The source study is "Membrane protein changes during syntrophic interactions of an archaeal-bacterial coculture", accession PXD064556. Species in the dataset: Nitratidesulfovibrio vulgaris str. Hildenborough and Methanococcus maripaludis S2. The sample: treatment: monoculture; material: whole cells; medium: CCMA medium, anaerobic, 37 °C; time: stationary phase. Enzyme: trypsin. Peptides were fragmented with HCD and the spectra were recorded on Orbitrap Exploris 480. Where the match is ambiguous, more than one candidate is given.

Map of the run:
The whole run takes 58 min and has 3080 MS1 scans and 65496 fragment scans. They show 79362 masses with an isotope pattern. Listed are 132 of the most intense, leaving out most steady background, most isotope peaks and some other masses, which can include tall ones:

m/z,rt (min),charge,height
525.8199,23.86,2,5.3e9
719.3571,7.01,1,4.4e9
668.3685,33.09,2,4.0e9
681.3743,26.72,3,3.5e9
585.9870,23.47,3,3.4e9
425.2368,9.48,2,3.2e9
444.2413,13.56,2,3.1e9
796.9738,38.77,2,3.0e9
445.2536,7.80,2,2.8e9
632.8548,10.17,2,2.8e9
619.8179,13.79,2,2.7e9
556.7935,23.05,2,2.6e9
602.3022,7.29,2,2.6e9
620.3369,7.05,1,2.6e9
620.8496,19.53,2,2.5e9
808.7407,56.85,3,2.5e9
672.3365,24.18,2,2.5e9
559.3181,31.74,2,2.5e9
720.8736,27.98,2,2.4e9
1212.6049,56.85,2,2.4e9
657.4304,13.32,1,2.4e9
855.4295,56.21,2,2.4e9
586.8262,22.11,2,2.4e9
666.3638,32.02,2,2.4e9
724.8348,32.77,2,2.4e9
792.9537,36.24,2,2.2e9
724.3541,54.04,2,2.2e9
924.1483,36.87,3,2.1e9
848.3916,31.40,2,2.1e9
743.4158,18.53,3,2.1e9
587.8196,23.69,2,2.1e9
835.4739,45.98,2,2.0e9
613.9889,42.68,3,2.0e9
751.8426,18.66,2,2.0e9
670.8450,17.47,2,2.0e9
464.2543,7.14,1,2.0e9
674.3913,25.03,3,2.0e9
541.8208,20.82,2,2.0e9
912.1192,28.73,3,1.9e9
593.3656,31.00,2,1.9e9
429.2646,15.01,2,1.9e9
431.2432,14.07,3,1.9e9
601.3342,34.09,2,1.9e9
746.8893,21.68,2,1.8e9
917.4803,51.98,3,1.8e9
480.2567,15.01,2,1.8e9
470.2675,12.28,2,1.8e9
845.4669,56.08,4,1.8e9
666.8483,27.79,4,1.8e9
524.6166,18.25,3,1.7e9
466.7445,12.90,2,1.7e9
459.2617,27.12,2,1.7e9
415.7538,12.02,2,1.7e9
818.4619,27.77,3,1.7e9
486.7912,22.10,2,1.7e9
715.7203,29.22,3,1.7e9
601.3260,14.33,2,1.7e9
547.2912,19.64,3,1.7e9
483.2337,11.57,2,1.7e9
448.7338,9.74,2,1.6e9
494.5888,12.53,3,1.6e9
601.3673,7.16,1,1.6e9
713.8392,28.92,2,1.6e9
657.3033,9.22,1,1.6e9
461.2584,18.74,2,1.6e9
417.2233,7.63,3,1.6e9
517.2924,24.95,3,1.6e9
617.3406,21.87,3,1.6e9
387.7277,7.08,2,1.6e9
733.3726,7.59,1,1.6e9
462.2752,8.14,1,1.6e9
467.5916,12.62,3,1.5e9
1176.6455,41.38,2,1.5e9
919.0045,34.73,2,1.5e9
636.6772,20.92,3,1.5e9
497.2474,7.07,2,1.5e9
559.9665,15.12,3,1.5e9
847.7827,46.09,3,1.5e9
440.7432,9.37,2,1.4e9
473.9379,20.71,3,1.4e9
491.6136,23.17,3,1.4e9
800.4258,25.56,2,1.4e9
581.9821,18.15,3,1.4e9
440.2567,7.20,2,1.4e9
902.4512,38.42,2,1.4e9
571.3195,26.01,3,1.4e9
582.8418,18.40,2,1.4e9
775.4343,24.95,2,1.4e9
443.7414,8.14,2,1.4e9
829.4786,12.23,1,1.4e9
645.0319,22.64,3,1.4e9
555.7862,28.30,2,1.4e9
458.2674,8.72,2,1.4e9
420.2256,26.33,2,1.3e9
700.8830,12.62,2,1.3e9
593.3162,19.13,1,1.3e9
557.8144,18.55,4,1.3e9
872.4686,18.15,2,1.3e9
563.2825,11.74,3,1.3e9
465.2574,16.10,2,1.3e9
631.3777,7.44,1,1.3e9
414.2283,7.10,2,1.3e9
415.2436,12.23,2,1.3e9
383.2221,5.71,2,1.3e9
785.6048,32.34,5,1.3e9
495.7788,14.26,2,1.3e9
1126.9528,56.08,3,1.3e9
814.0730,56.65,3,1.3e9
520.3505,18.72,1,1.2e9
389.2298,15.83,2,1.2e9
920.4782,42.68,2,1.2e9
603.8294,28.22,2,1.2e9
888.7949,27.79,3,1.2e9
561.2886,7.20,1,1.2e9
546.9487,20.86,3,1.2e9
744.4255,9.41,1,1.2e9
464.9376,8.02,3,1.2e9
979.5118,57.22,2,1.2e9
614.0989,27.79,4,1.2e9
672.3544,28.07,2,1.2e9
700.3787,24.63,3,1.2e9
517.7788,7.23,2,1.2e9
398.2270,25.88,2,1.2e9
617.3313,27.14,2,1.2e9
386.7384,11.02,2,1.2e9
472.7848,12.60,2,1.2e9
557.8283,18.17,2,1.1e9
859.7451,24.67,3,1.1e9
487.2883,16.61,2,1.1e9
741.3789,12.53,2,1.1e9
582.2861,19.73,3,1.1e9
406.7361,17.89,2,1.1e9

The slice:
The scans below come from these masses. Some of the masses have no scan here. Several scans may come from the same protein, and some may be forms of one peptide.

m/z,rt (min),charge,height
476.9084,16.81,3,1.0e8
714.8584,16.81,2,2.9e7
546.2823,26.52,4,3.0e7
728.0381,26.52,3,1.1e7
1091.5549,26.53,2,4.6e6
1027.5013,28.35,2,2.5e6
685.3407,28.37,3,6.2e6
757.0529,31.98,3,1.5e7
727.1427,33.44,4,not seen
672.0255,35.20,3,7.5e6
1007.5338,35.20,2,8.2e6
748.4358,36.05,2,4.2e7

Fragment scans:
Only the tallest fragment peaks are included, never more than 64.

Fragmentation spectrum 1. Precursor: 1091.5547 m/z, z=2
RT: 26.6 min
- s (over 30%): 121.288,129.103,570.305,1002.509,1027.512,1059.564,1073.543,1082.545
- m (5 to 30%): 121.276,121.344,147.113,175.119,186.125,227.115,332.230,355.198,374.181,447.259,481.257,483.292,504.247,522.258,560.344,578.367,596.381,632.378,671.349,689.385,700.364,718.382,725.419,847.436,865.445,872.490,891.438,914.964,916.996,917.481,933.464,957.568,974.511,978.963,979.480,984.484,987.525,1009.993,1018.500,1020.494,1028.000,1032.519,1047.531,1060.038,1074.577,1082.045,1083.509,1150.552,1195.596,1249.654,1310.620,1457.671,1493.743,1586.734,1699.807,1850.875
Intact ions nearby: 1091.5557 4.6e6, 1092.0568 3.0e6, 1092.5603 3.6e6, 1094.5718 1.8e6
Sequence: KPEKLEFDYVEDEIDGKK
ID confidence: firm, 99%
Ions assigned: y1 at 147.113, y3 at 332.230, y4 at 447.259, y5 at 560.344, y6 at 689.385, y8 at 933.464, y9 at 1032.519, y10 at 1195.596, y11 at 1310.620, y12 at 1457.671, y13 at 1586.734, y14 at 1699.807, y16++ at 978.963, y17++ at 1027.512, b3 at 355.198, b4 at 483.292, b5 at 596.381, b6 at 725.419, b7 at 872.490, b8 at 987.525, b10 at 1249.654, b12 at 1493.743, b15 at 1850.875, b17++ at 1018.500, y1-H2O at 129.103, b5-H2O at 578.367, b17-NH3++ at 1009.993, parent-H2O++ at 1082.545

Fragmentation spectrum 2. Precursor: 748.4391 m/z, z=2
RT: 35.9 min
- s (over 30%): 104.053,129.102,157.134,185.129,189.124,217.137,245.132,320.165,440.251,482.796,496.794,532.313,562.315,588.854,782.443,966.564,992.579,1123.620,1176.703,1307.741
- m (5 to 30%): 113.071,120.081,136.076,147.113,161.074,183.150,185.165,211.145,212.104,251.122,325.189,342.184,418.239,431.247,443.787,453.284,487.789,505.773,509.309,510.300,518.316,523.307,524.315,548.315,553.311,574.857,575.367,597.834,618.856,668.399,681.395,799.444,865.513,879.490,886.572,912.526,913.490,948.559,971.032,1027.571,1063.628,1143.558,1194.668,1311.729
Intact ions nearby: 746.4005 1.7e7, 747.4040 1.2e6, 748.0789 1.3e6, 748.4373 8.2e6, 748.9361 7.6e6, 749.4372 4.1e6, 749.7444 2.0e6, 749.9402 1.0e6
Sequence: IAPNLKLDTPIMIG
ID confidence: firm, 99%
Ions assigned: y2 at 189.124, y3 at 320.165, y12 at 1311.729, b2 at 185.129, b5 at 509.309, b8 at 865.513, b9 at 966.564, b10++ at 532.313, b11 at 1176.703, b11++ at 588.854, b12 at 1307.741, b9-H2O at 948.559, b10-H2O++ at 523.307, a2 at 157.134, int(PNL) at 325.189, int(PIM) at 342.184, int(PNLK) at 453.284, int(PNLKLD) at 681.395, Imm-M at 104.053

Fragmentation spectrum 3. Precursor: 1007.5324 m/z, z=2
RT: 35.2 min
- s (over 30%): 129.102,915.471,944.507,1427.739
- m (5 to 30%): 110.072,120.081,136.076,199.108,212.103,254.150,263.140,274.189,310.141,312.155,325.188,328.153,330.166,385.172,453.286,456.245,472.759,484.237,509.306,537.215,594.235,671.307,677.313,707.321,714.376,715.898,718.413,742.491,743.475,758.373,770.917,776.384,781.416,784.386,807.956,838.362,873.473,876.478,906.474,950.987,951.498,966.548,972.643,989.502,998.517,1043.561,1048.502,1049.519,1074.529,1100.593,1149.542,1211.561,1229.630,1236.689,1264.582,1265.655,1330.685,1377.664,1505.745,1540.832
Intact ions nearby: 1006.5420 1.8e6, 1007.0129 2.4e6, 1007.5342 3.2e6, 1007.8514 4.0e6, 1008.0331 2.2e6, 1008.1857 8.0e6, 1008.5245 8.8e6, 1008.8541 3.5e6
Relative to scan 2, this peptide measures about 518.19 Da heavier. Shared peaks include that scan's b5 and b9. Shifted by that mass: scan 2's y2 to 707.321 (y6 here), y3 to 838.362 (y7 here).
Sequence: IAPNLKLDTPIMIGHMSY
ID confidence: firm, 99%
Ions assigned: y4 at 537.215, y5 at 594.235, y6 at 707.321, y7 at 838.362, y9 at 1048.502, y10 at 1149.542, y11 at 1264.582, y12 at 1377.664, y13 at 1505.745, y16++ at 915.471, y17++ at 950.987, b5 at 509.306, b9 at 966.548, b15++ at 807.956, b16++ at 873.473, y16-H2O++ at 906.474, parent-H2O++ at 998.517, int(LDT-H2O) at 312.155, int(PNL) at 325.188, int(LDT) at 330.166, int(PNLK) at 453.286, Imm-H at 110.072, Imm-Y at 136.076

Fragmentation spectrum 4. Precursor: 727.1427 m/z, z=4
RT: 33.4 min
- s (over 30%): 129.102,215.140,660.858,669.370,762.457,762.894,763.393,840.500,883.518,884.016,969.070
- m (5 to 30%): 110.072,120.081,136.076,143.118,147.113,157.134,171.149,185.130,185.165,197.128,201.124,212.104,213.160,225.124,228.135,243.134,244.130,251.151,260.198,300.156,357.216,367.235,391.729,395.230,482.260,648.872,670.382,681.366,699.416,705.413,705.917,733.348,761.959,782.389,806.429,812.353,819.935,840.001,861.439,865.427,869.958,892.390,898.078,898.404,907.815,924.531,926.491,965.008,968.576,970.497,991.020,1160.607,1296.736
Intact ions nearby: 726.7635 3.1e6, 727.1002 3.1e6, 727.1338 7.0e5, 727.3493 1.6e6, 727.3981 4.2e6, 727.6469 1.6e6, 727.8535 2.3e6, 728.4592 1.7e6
Sequence: IAPNLKLDTPIMIGHMSYGALSLNAHK
ID confidence: good, 90%
Ions assigned: y1 at 147.113, y6 at 669.370, y7++ at 391.729, y11 at 1160.607, y16++ at 865.427, y18++ at 970.497, y25+++ at 907.815, b2 at 185.130, y1-H2O at 129.102, b7-NH3++ at 367.235, a2 at 157.134, Imm-H at 110.072, Imm-Y at 136.076

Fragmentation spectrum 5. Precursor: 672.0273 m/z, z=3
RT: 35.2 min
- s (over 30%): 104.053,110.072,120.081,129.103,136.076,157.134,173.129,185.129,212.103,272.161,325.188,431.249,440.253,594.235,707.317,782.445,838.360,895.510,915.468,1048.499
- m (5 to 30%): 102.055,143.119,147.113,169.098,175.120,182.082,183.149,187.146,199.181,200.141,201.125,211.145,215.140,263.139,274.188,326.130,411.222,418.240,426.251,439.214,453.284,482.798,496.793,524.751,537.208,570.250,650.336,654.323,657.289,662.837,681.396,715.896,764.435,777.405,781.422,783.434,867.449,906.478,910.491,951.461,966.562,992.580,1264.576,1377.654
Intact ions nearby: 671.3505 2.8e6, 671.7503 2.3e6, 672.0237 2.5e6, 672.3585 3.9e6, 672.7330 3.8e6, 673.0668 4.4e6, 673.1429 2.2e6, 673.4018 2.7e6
Same neutral mass as scan 3, in a different charge state and at about the same time. Shared peaks include that scan's y4, y5, y6, y7, y9, y11, y12 and y16++.
Sequence: IAPNLKLDTPIMIGHMSY
ID confidence: firm, 99%
Ions assigned: y1 at 182.082, y4 at 537.208, y5 at 594.235, y6 at 707.317, y7 at 838.360, y9 at 1048.499, y9++ at 524.751, y11 at 1264.576, y12 at 1377.654, y16++ at 915.468, b2 at 185.129, b9 at 966.562, y16-H2O++ at 906.478, a2 at 157.134, int(PNL) at 325.188, int(GHM) at 326.130, int(MIGH) at 439.214, int(PNLK) at 453.284, int(PNLKLD) at 681.396, Imm-M at 104.053, Imm-H at 110.072, Imm-Y at 136.076

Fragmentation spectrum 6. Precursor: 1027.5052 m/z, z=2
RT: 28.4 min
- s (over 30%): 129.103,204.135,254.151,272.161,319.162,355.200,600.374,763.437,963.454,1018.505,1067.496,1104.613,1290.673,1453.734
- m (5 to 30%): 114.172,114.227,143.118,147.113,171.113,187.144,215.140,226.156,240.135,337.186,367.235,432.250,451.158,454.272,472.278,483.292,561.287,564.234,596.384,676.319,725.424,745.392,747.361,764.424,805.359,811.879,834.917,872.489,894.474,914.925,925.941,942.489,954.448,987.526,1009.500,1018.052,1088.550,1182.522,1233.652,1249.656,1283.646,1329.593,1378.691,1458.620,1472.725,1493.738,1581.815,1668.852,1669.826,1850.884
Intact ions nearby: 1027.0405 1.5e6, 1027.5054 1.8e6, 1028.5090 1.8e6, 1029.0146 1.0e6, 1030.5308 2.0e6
Compared with scan 1, this peptide measures about 128.10 Da lighter. The peaks in common include scan 1's b5, b6, b7, b8, b10, b12, b15 and y1. Shifted by that mass, divided by the ion's charge: that scan's b17++ to 954.448 (b16++ here), y3 to 204.135 (y2 here), y4 to 319.162 (y3 here), y5 to 432.250 (y4 here), y6 to 561.287 (y5 here).
Sequence: KPEKLEFDYVEDEIDGK
ID confidence: firm, 99%
Ions assigned: y1 at 147.113, y2 at 204.135, y3 at 319.162, y4 at 432.250, y5 at 561.287, y6 at 676.319, y7 at 805.359, y9 at 1067.496, y10 at 1182.522, y11 at 1329.593, y12 at 1458.620, y15++ at 914.925, y16++ at 963.454, b2 at 226.156, b3 at 355.200, b4 at 483.292, b5 at 596.384, b6 at 725.424, b7 at 872.489, b8 at 987.526, b10 at 1249.656, b11 at 1378.691, b12 at 1493.738, b12++ at 747.361, b13++ at 811.879, b15 at 1850.884, b15++ at 925.941, b16++ at 954.448, y1-H2O at 129.103, b3-H2O at 337.186, parent-H2O++ at 1018.505
Probably co-isolated: AVTISQYGEPLMYPEKVK, 2+, precursor 1027.04. Ions: b2 at 171.113, b3 at 272.161, b5 at 472.278, y5 at 600.374, y6 at 763.437, y7 at 894.474, y9 at 1104.613, y10 at 1233.652, y11 at 1290.673, y12 at 1453.734

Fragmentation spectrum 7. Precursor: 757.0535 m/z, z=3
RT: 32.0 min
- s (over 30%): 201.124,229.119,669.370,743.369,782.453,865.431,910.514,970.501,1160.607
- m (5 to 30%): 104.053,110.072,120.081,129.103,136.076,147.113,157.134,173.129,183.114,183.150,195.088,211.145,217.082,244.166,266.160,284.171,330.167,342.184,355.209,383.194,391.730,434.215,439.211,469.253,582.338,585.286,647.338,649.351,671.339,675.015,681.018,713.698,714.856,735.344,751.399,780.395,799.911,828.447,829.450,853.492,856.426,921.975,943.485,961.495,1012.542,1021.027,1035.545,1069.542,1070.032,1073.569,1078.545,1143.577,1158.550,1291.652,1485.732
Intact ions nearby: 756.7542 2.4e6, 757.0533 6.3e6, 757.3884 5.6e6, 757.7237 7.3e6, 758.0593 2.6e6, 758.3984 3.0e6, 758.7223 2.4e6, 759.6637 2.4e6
Relative to scan 4, this peptide measures about 636.40 Da lighter. Recurring here: that scan's y1, y6, y7++, y11, y16++ and y18++.
Sequence: LDTPIMIGHMSYGALSLNAHK
ID confidence: firm, 99%
Ions assigned: y1 at 147.113, y2 at 284.171, y3 at 355.209, y4 at 469.253, y5 at 582.338, y6 at 669.370, y7 at 782.453, y7++ at 391.730, y8 at 853.492, y9 at 910.514, y10 at 1073.569, y11 at 1160.607, y12 at 1291.652, y13++ at 714.856, y14 at 1485.732, y14++ at 743.369, y15++ at 799.911, y16++ at 865.431, y17++ at 921.975, y18++ at 970.501, y18+++ at 647.338, y19++ at 1021.027, y19+++ at 681.018, y20++ at 1078.545, b2 at 229.119, b3 at 330.167, b6 at 671.339, y1-H2O at 129.103, y2-H2O at 266.160, y11-NH3 at 1143.577, y16-H2O++ at 856.426, y18-H2O++ at 961.495, y20-H2O++ at 1069.542, y20-NH3++ at 1070.032, a2 at 201.124, int(PI-CO) at 183.150, int(GH) at 195.088, int(PI) at 211.145, int(DT) at 217.082, int(PIM) at 342.184, int(MIGH) at 439.211, int(PIMIGH) at 649.351, Imm-M at 104.053, Imm-H at 110.072, Imm-Y at 136.076

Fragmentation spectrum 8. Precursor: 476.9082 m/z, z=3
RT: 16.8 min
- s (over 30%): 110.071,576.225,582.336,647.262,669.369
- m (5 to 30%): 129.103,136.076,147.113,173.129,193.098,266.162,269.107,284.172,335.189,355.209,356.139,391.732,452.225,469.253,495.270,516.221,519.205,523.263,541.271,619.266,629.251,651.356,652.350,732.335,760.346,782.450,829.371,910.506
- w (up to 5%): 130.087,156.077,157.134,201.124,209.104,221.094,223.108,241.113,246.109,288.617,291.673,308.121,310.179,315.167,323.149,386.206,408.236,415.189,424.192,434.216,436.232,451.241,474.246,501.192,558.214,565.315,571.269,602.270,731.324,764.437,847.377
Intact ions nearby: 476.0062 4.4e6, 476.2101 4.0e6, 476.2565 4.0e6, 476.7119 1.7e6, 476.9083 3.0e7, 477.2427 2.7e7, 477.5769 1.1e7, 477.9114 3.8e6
Compared with scan 7, this peptide measures about 840.44 Da lighter. The peaks in common include scan 7's y2, y3, y4, y5, y6, y7, y7++ and y9.
Sequence: HMSYGALSLNAHK
ID confidence: firm, 99%
Ions assigned: y1 at 147.113, y2 at 284.172, y3 at 355.209, y4 at 469.253, y5 at 582.336, y5++ at 291.673, y6 at 669.369, y6++ at 335.189, y7 at 782.450, y7++ at 391.732, y9 at 910.506, b2 at 269.107, b3 at 356.139, b4 at 519.205, b5 at 576.225, b5++ at 288.617, b6 at 647.262, b7 at 760.346, b8 at 847.377, b8++ at 424.192, y1-H2O at 129.103, y1-NH3 at 130.087, y2-H2O at 266.162, y4-H2O at 451.241, y4-NH3 at 452.225, y5-NH3 at 565.315, y6-H2O at 651.356, y7-H2O at 764.437, b4-H2O at 501.192, b5-H2O at 558.214, b6-H2O at 629.251, b8-H2O at 829.371, b8-H2O++ at 415.189, a2 at 241.113, a6 at 619.266, int(LS-CO) at 173.129, int(YG-CO) at 193.098, int(LS) at 201.124, int(AH) at 209.104, int(YG) at 221.094, int(SLN) at 315.167, int(NAH) at 323.149, int(SLNA) at 386.206, int(LNAH) at 436.232, Imm-H at 110.071, Imm-Y at 136.076

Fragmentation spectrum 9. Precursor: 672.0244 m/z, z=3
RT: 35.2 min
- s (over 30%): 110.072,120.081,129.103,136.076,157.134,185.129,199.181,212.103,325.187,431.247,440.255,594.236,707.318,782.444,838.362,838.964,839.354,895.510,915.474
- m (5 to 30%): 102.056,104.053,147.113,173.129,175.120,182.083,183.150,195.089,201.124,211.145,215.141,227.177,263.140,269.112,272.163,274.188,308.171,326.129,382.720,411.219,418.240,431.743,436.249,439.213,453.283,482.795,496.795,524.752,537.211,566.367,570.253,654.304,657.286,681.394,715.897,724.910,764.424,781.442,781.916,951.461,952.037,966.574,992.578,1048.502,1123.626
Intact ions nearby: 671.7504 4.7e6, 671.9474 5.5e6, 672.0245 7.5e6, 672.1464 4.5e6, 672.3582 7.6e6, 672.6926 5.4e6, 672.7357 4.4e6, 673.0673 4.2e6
Same neutral mass as scan 3, in a different charge state and at about the same time. Recurring here: that scan's y4, y5, y6, y7, y9 and y16++.
Sequence: IAPNLKLDTPIMIGHMSY
ID confidence: firm, 99%
Ions assigned: y1 at 182.083, y2 at 269.112, y4 at 537.211, y5 at 594.236, y6 at 707.318, y7 at 838.362, y8 at 951.461, y9 at 1048.502, y9++ at 524.752, y16++ at 915.474, b2 at 185.129, b9 at 966.574, a2 at 157.134, int(IGH) at 308.171, int(PNL) at 325.187, int(GHM) at 326.129, int(MIGH) at 439.213, int(PNLK) at 453.283, int(PNLKL) at 566.367, int(PNLKLD) at 681.394, Imm-M at 104.053, Imm-H at 110.072, Imm-Y at 136.076

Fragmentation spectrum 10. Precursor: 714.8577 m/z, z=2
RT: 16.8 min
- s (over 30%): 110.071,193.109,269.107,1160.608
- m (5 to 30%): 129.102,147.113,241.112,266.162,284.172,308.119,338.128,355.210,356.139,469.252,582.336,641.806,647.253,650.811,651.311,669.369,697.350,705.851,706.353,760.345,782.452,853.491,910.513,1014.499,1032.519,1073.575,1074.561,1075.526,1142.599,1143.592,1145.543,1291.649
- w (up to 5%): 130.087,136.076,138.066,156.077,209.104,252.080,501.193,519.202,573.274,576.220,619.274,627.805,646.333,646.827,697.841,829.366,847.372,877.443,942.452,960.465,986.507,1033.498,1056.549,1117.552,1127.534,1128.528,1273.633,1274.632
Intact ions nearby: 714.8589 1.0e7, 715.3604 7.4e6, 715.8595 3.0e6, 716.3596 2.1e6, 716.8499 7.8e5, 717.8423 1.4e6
The same neutral mass as scan 8, in a different charge state and at about the same time. Recurring here: scan 8's y1, y2, y3, y4, y5, y6, y7 and y9.
Sequence: HMSYGALSLNAHK
ID confidence: firm, 99%
Ions assigned: y1 at 147.113, y2 at 284.172, y3 at 355.210, y4 at 469.252, y5 at 582.336, y6 at 669.369, y7 at 782.452, y8 at 853.491, y9 at 910.513, y10 at 1073.575, y11 at 1160.608, y12 at 1291.649, y12++ at 646.333, b2 at 269.107, b3 at 356.139, b4 at 519.202, b5 at 576.220, b7 at 760.345, b8 at 847.372, b9 at 960.465, b11 at 1145.543, b11++ at 573.274, b12++ at 641.806, y1-H2O at 129.102, y1-NH3 at 130.087, y2-H2O at 266.162, y10-NH3 at 1056.549, y11-H2O at 1142.599, y12-H2O at 1273.633, y12-NH3 at 1274.632, b3-H2O at 338.128, b4-H2O at 501.193, b8-H2O at 829.366, b9-H2O at 942.452, b11-H2O at 1127.534, a2 at 241.112, a11 at 1117.552, parent-H2O++ at 705.851, int(AH) at 209.104, Imm-H at 110.071, Imm-Y at 136.076, parent-H2O++ iso1 at 706.353, b11-H2O iso1 at 1128.528, y11-H2O iso1 at 1143.592

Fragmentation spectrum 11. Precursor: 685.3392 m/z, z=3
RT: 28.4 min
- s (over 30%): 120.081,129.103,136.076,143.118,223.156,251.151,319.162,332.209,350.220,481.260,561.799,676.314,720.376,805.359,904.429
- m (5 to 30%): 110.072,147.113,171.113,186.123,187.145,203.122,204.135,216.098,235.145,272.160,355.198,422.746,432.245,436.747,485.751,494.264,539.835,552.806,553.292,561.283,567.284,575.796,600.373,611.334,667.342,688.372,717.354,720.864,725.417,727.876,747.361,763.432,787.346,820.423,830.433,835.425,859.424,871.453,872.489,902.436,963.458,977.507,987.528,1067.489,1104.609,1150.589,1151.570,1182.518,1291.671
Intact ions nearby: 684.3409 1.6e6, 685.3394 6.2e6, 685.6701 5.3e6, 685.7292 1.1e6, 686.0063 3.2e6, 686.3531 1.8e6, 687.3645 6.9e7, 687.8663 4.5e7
The same neutral mass as scan 6, in a different charge state and at about the same time. The peaks in common include scan 6's y3, y4, y5, y6, y7, y9, y10 and y16++.
Sequence: KPEKLEFDYVEDEIDGK
ID confidence: firm, 99%
Ions assigned: y1 at 147.113, y2 at 204.135, y3 at 319.162, y4 at 432.245, y5 at 561.283, y6 at 676.314, y7 at 805.359, y8 at 904.429, y9 at 1067.489, y10 at 1182.518, y16++ at 963.458, b3 at 355.198, b6 at 725.417, b7 at 872.489, b7++ at 436.747, b8 at 987.528, b8++ at 494.264, b9 at 1150.589, b9++ at 575.796, b12++ at 747.361, y1-H2O at 129.103, y2-H2O at 186.123, y7-H2O at 787.346, b8-NH3++ at 485.751, b9-NH3++ at 567.284, b14-H2O++ at 859.424, Imm-F at 120.081, Imm-Y at 136.076
Probably co-isolated: AVTISQYGEPLMYPEKVK, 3+, precursor 685.04. Ions: b2 at 171.113, b3 at 272.160, y5 at 600.373, y6 at 763.432, b8 at 820.423, y9 at 1104.609

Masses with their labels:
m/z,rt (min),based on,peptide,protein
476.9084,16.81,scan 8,HMSYGALSLNAHK,gltB
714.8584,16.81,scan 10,HMSYGALSLNAHK,gltB
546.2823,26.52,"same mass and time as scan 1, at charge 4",KPEKLEFDYVEDEIDGKK,gltB
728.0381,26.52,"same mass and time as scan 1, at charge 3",KPEKLEFDYVEDEIDGKK,gltB
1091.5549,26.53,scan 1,KPEKLEFDYVEDEIDGKK,gltB
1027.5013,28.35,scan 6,KPEKLEFDYVEDEIDGK,gltB
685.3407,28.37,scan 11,KPEKLEFDYVEDEIDGK,gltB
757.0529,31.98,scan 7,LDTPIMIGHMSYGALSLNAHK,gltB
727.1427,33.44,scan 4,IAPNLKLDTPIMIGHMSYGALSLNAHK,gltB
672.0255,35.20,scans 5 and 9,IAPNLKLDTPIMIGHMSY,gltB
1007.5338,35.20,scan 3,IAPNLKLDTPIMIGHMSY,gltB
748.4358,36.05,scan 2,IAPNLKLDTPIMIG,gltB

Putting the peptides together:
- Scans 1, 2, 3, 4, 5, 6, 7, 8, 9, 10 and 11: 7 peptides of Archaeal glutamate synthase [NADPH] (gltB, Q6M137). These scans cover residues 141-158 and 168-194 of its 510 residues.